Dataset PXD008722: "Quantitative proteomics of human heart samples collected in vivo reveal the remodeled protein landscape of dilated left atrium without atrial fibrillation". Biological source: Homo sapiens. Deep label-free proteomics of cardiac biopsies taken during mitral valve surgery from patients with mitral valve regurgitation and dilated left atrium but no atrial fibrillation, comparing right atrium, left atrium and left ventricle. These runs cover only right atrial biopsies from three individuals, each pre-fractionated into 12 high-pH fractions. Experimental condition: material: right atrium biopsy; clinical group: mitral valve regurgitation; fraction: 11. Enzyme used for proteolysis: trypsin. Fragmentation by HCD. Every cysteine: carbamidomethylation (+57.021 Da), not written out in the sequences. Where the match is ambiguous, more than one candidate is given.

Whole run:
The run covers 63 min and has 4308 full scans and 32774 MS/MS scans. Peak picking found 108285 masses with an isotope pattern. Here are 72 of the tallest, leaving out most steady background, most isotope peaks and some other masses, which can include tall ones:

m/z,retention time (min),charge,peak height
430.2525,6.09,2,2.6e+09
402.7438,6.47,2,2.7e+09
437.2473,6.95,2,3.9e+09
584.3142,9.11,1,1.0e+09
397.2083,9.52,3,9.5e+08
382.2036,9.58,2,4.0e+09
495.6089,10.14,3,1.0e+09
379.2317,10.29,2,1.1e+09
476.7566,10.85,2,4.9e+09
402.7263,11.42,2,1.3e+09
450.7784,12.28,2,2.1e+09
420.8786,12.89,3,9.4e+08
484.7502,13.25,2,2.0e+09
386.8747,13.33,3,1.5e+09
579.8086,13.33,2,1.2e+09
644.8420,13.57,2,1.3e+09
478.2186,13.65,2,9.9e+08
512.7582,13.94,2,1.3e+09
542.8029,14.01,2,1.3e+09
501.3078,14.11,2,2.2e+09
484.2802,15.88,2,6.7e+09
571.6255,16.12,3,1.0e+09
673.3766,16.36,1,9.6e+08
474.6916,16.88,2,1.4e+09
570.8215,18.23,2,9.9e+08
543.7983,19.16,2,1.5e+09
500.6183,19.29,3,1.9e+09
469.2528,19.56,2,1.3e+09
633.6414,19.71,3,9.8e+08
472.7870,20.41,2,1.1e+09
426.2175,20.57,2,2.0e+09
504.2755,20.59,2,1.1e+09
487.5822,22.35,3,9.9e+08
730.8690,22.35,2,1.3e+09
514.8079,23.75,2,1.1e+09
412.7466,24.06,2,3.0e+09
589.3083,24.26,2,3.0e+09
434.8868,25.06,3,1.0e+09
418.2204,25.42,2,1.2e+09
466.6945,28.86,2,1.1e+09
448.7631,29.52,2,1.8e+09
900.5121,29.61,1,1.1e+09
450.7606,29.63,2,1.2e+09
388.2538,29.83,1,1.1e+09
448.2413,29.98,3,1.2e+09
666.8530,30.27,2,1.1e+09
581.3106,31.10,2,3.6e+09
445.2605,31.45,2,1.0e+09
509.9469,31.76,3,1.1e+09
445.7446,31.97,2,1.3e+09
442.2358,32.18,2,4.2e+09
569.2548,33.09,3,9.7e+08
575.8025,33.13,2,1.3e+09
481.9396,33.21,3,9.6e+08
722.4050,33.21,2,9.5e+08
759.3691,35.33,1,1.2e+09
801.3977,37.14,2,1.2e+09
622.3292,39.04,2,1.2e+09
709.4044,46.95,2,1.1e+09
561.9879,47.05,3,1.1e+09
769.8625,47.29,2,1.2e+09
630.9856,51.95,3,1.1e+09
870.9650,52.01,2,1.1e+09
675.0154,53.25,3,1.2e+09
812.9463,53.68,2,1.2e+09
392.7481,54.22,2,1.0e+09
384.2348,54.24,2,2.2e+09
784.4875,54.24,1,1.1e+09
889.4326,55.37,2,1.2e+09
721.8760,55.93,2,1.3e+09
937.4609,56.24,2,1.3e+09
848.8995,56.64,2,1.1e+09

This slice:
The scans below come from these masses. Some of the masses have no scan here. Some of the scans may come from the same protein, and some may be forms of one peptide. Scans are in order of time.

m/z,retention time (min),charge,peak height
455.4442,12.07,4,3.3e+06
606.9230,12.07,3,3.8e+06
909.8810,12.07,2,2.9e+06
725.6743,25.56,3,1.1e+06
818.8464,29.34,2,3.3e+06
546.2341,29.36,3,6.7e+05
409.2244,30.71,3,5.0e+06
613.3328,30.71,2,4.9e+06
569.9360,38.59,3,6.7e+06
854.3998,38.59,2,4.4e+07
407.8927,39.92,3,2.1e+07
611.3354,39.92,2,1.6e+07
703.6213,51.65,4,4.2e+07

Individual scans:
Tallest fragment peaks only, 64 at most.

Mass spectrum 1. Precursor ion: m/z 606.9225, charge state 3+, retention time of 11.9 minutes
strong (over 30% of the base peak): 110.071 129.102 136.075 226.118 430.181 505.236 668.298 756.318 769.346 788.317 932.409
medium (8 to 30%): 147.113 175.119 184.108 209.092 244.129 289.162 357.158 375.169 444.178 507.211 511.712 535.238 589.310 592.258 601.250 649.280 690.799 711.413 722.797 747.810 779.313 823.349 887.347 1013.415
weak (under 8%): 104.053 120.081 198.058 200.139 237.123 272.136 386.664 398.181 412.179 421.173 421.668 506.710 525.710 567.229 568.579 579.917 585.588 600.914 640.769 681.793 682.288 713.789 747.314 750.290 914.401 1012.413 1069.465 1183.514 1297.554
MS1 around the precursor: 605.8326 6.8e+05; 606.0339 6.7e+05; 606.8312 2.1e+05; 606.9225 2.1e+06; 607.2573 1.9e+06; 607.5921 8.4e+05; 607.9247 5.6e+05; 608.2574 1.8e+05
Fragment annotation: 175.119 [y1 +R]; 289.162 [y2 +N]; 505.236 [y4 +SE]; 668.298 [y5 +Y]; 769.346 [y6 +T]; 932.409 [y7 +Y]; 1069.465 [y8 +H]; 535.238 [y8++]; 1183.514 [y10 +GG]; 592.258 [y10++]; 1297.554 [y11 +N]; 649.280 [y11++]; 722.797 [y12++ +M(ox)]; 788.317 [y13++ +M]; 568.579 [y14+++ +K]; 244.129 [b2 +DK]; 375.169 [b3 +M]; 750.290 [b7]; 887.347 [b8 +H]; 444.178 [b8++]; 525.710 [b9++ +Y]; 272.136 [y2-NH3]; 914.401 [y7-H2O]; 640.769 [y11-NH3++]; 690.799 [y12-CH4SO++]; 713.789 [y12-H2O++]; 756.318 [y13-CH4SO++]; 779.313 [y13-H2O++]; 226.118 [b2-H2O]; 357.158 [b3-H2O]; 823.349 [b8-CH4SO]; 567.229 [b10-H2O++]; 585.588 [precursor-CH4SO+++]; 600.914 [precursor-H2O+++]; 601.250 [precursor-NH3+++]; 104.053 [imm(M)]; 110.071 [imm(H)]; 136.075 [imm(Y)]
First choice: DKMM(ox)NGGHYTYSENR 0.99
Protein: Parkinson disease protein 7 (PARK7, Q99497)

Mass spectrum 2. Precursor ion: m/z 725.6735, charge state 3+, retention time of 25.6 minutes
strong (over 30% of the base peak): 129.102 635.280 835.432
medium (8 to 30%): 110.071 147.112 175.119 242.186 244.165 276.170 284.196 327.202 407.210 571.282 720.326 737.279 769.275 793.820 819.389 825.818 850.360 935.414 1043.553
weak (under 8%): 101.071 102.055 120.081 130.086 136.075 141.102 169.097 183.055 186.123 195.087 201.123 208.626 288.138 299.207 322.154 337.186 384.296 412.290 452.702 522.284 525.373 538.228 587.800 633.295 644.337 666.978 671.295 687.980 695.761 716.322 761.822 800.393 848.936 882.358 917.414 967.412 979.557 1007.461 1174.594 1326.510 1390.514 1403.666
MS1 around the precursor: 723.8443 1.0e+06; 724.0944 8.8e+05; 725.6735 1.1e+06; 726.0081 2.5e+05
Fragment annotation: 175.119 [y1 +R]; 322.154 [y2 +M(ox)]; 538.228 [y4 +SE]; 635.280 [y5 +P]; 1390.514 [y12]; 695.761 [y12++]; 769.275 [y13++ +M(ox)]; 825.818 [y14++ +I]; 882.358 [y15++ +I]; 967.412 [y17++ +GI]; 687.980 [y18+++ +K]; 242.186 [b2 +LK]; 299.207 [b3 +G]; 412.290 [b4 +I]; 525.373 [b5 +I]; 1403.666 [b13]; 819.389 [b15++ +HP]; 571.282 [y5-CH4SO]; 1326.510 [y12-CH4SO]; 737.279 [y13-CH4SO++]; 793.820 [y14-CH4SO++]; 850.360 [y15-CH4SO++]; 935.414 [y17-CH4SO++]; 141.102 [b3-H2O++]; 384.296 [a4]; 284.196 [internal-GII]; 102.055 [imm(E)]; 110.071 [imm(H)]
First choice: LKGIIIM(ox)GEDDDSHPSEM(ox)R 0.99
Protein: PITH domain-containing protein 1 (PITHD1, Q9GZP4)

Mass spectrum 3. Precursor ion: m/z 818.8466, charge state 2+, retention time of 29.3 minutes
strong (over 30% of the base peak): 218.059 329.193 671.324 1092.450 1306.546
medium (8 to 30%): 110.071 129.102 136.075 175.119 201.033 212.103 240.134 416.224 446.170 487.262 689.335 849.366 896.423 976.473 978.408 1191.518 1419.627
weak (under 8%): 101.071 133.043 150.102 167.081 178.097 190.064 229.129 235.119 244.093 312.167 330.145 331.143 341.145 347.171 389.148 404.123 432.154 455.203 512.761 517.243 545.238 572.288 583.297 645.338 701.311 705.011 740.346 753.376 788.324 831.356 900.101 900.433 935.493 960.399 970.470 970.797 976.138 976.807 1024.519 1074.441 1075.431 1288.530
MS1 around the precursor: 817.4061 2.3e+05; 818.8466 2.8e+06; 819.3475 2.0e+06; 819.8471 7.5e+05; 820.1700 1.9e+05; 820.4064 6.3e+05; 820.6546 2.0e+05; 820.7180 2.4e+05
Fragment annotation: 175.119 [y1 +R]; 329.193 [y3 +PG]; 416.224 [y4 +S]; 487.262 [y5 +A]; 689.335 [y6 +W(ox)]; 849.366 [y7 +C]; 978.408 [y8 +E]; 1092.450 [y9 +N]; 1191.518 [y10 +V]; 1306.546 [y11 +D]; 1419.627 [y12 +I]; 218.059 [b2 +GC]; 331.143 [b3 +I]; 446.170 [b4 +D]; 545.238 [b5 +V]; 788.324 [b7 +NE]; 312.167 [y3-NH3]; 671.324 [y6-H2O]; 831.356 [y7-H2O]; 960.399 [y8-H2O]; 1074.441 [y9-H2O]; 1075.431 [y9-NH3]; 1288.530 [y11-H2O]; 701.311 [y12-H2O++]; 190.064 [a2]; 517.243 [a5]; 244.093 [internal-NE]; 389.148 [internal-CID]; 404.123 [internal-NEC]; 133.043 [imm(C(cam))]
First choice: GCIDVNECW(ox)ASPGR 0.90
Protein: Fibulin-2 (FBLN2, P98095)

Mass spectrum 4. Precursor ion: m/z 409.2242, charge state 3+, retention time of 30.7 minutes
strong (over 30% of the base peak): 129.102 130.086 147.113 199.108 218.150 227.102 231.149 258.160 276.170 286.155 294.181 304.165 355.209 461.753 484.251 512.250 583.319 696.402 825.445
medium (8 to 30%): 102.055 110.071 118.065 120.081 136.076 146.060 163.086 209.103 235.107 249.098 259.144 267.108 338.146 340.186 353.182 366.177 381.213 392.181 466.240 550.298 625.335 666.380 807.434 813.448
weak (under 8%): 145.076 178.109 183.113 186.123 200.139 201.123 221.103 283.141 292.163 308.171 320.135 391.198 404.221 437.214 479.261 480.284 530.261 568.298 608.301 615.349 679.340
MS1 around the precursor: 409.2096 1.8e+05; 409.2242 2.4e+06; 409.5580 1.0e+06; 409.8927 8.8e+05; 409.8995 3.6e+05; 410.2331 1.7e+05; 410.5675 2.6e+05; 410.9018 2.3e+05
Fragment annotation: 147.113 [y1 +K]; 218.150 [y2 +A]; 355.209 [y3 +H]; 178.109 [y3++]; 484.251 [y4 +E]; 583.319 [y5 +V]; 292.163 [y5++]; 696.402 [y6 +L]; 825.445 [y7 +E]; 461.753 [y8++ +P]; 308.171 [y8+++]; 304.165 [b2 +W(kyn)L]; 530.261 [b4 +PE]; 129.102 [y1-H2O]; 130.086 [y1-NH3]; 200.139 [y2-H2O]; 201.123 [y2-NH3]; 466.240 [y4-H2O]; 807.434 [y7-H2O]; 404.221 [y7-H2O++]; 286.155 [b2-H2O]; 512.250 [b4-H2O]; 625.335 [b5-H2O]; 163.086 [a1]; 276.170 [a2]; 199.108 [internal-PE-CO]; 209.103 [internal-HA]; 227.102 [internal-PE]; 249.098 [internal-EH-H2O]; 267.108 [internal-EH]; 320.135 [internal-EHA-H2O]; 338.146 [internal-EHA]; 340.186 [internal-LPE]; 366.177 [internal-VEH]; 437.214 [internal-VEHA]; 479.261 [internal-LVEH]; 568.298 [internal-PELVE]; 102.055 [imm(E)]; 110.071 [imm(H)]
First choice: W(kyn)LPELVEHAK 0.85
Protein: Methylmalonate-semialdehyde/malonate-semialdehyde dehydrogenase [acylating], mitochondrial (ALDH6A1, Q02252)

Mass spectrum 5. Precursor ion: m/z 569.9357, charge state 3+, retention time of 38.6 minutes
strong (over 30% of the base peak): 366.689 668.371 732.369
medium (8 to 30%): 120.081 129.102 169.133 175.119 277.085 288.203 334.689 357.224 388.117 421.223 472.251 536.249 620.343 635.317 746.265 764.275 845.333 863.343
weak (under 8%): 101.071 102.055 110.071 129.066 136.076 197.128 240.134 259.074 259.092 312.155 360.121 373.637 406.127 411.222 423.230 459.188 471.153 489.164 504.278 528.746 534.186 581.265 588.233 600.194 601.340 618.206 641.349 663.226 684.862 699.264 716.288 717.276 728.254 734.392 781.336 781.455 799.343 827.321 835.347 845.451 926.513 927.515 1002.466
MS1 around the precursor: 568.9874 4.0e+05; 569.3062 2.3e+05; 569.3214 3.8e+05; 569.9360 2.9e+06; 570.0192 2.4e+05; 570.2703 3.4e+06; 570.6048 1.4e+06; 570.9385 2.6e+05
Fragment annotation: 175.119 [y1 +R]; 421.223 [y3 +VM(ox)]; 536.249 [y4 +D]; 635.317 [y5 +V]; 732.369 [y6 +P]; 366.689 [y6++]; 845.451 [y7 +I]; 423.230 [y7++]; 129.066 [b2 +GA]; 534.186 [b5 +EEM(ox)]; 663.226 [b6 +E]; 764.275 [b7 +T]; 863.343 [b8 +V]; 357.224 [y3-CH4SO]; 472.251 [y4-CH4SO]; 668.371 [y6-CH4SO]; 334.689 [y6-CH4SO++]; 781.455 [y7-CH4SO]; 926.513 [y8-H2O]; 746.265 [b7-H2O]; 799.343 [b8-CH4SO]; 845.333 [b8-H2O]; 101.071 [a2]; 835.347 [a8]; 169.133 [internal-PV-CO]; 197.128 [internal-PV]; 259.074 [internal-EM(ox)-H2O]; 259.092 [internal-EE]; 277.085 [internal-EM(ox)]; 312.155 [internal-PVD]; 388.117 [internal-EEM(ox)-H2O]; 406.127 [internal-EEM(ox)]; 411.222 [internal-PVDV]; 102.055 [imm(E)]
First choice: GAEEM(ox)ETVIPVDVM(ox)R 0.99
Protein: Parkinson disease protein 7 (PARK7, Q99497)

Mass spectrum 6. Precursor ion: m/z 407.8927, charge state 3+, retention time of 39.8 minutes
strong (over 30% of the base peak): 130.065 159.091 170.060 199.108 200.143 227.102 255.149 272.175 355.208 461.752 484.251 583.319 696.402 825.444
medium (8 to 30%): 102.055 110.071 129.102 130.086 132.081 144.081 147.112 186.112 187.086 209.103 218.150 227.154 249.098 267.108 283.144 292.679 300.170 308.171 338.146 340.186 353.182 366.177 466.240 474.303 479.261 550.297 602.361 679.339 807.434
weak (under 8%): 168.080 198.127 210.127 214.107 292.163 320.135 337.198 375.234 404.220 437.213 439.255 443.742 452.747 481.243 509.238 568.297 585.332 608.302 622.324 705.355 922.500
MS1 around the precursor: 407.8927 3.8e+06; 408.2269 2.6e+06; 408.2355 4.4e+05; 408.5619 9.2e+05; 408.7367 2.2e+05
Against scan 4, this peptide measures about 3.99 Da lighter. Recurring here: that scan's y3, y4, y5, y5++, y6, y7, y8++ and y8+++. Moved by the same mass: that scan's b2 to 300.170.
Fragment annotation: 147.112 [y1 +K]; 218.150 [y2 +A]; 355.208 [y3 +H]; 484.251 [y4 +E]; 583.319 [y5 +V]; 292.163 [y5++]; 696.402 [y6 +L]; 825.444 [y7 +E]; 922.500 [y8 +P]; 461.752 [y8++]; 308.171 [y8+++]; 300.170 [b2 +WL]; 129.102 [y1-H2O]; 130.086 [y1-NH3]; 337.198 [y3-H2O]; 466.240 [y4-H2O]; 807.434 [y7-H2O]; 404.220 [y7-H2O++]; 452.747 [y8-H2O++]; 272.175 [a2]; 199.108 [internal-PE-CO]; 209.103 [internal-HA]; 227.102 [internal-PE]; 249.098 [internal-EH-H2O]; 267.108 [internal-EH]; 320.135 [internal-EHA-H2O]; 338.146 [internal-EHA]; 340.186 [internal-LPE]; 366.177 [internal-VEH]; 437.213 [internal-VEHA]; 439.255 [internal-PELV]; 479.261 [internal-LVEH]; 568.297 [internal-PELVE]; 705.355 [internal-PELVEH]; 102.055 [imm(E)]; 110.071 [imm(H)]; 159.091 [imm(W)]
First choice: WLPELVEHAK 0.99
Protein: Methylmalonate-semialdehyde/malonate-semialdehyde dehydrogenase [acylating], mitochondrial (ALDH6A1, Q02252)

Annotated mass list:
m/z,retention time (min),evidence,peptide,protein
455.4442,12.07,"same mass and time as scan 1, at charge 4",DKMM(ox)NGGHYTYSENR,PARK7
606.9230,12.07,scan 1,DKMM(ox)NGGHYTYSENR,PARK7
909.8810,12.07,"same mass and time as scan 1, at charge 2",DKMM(ox)NGGHYTYSENR,PARK7
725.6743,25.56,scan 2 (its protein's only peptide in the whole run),LKGIIIM(ox)GEDDDSHPSEM(ox)R,PITHD1 (rests on one peptide)
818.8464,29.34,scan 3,GCIDVNECW(ox)ASPGR,FBLN2
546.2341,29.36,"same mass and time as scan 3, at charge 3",GCIDVNECW(ox)ASPGR,FBLN2
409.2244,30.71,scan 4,W(kyn)LPELVEHAK,ALDH6A1
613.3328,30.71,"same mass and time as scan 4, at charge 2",W(kyn)LPELVEHAK,ALDH6A1
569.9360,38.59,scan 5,GAEEM(ox)ETVIPVDVM(ox)R,PARK7
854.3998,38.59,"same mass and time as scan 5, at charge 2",GAEEM(ox)ETVIPVDVM(ox)R,PARK7
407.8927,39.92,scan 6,WLPELVEHAK,ALDH6A1
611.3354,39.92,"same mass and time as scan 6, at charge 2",WLPELVEHAK,ALDH6A1
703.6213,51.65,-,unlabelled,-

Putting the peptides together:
- Scans 1 and 5: 2 peptides of Parkinson disease protein 7 (PARK7, Q99497). These scans cover residues 13-27 and 131-145 of its 189 residues.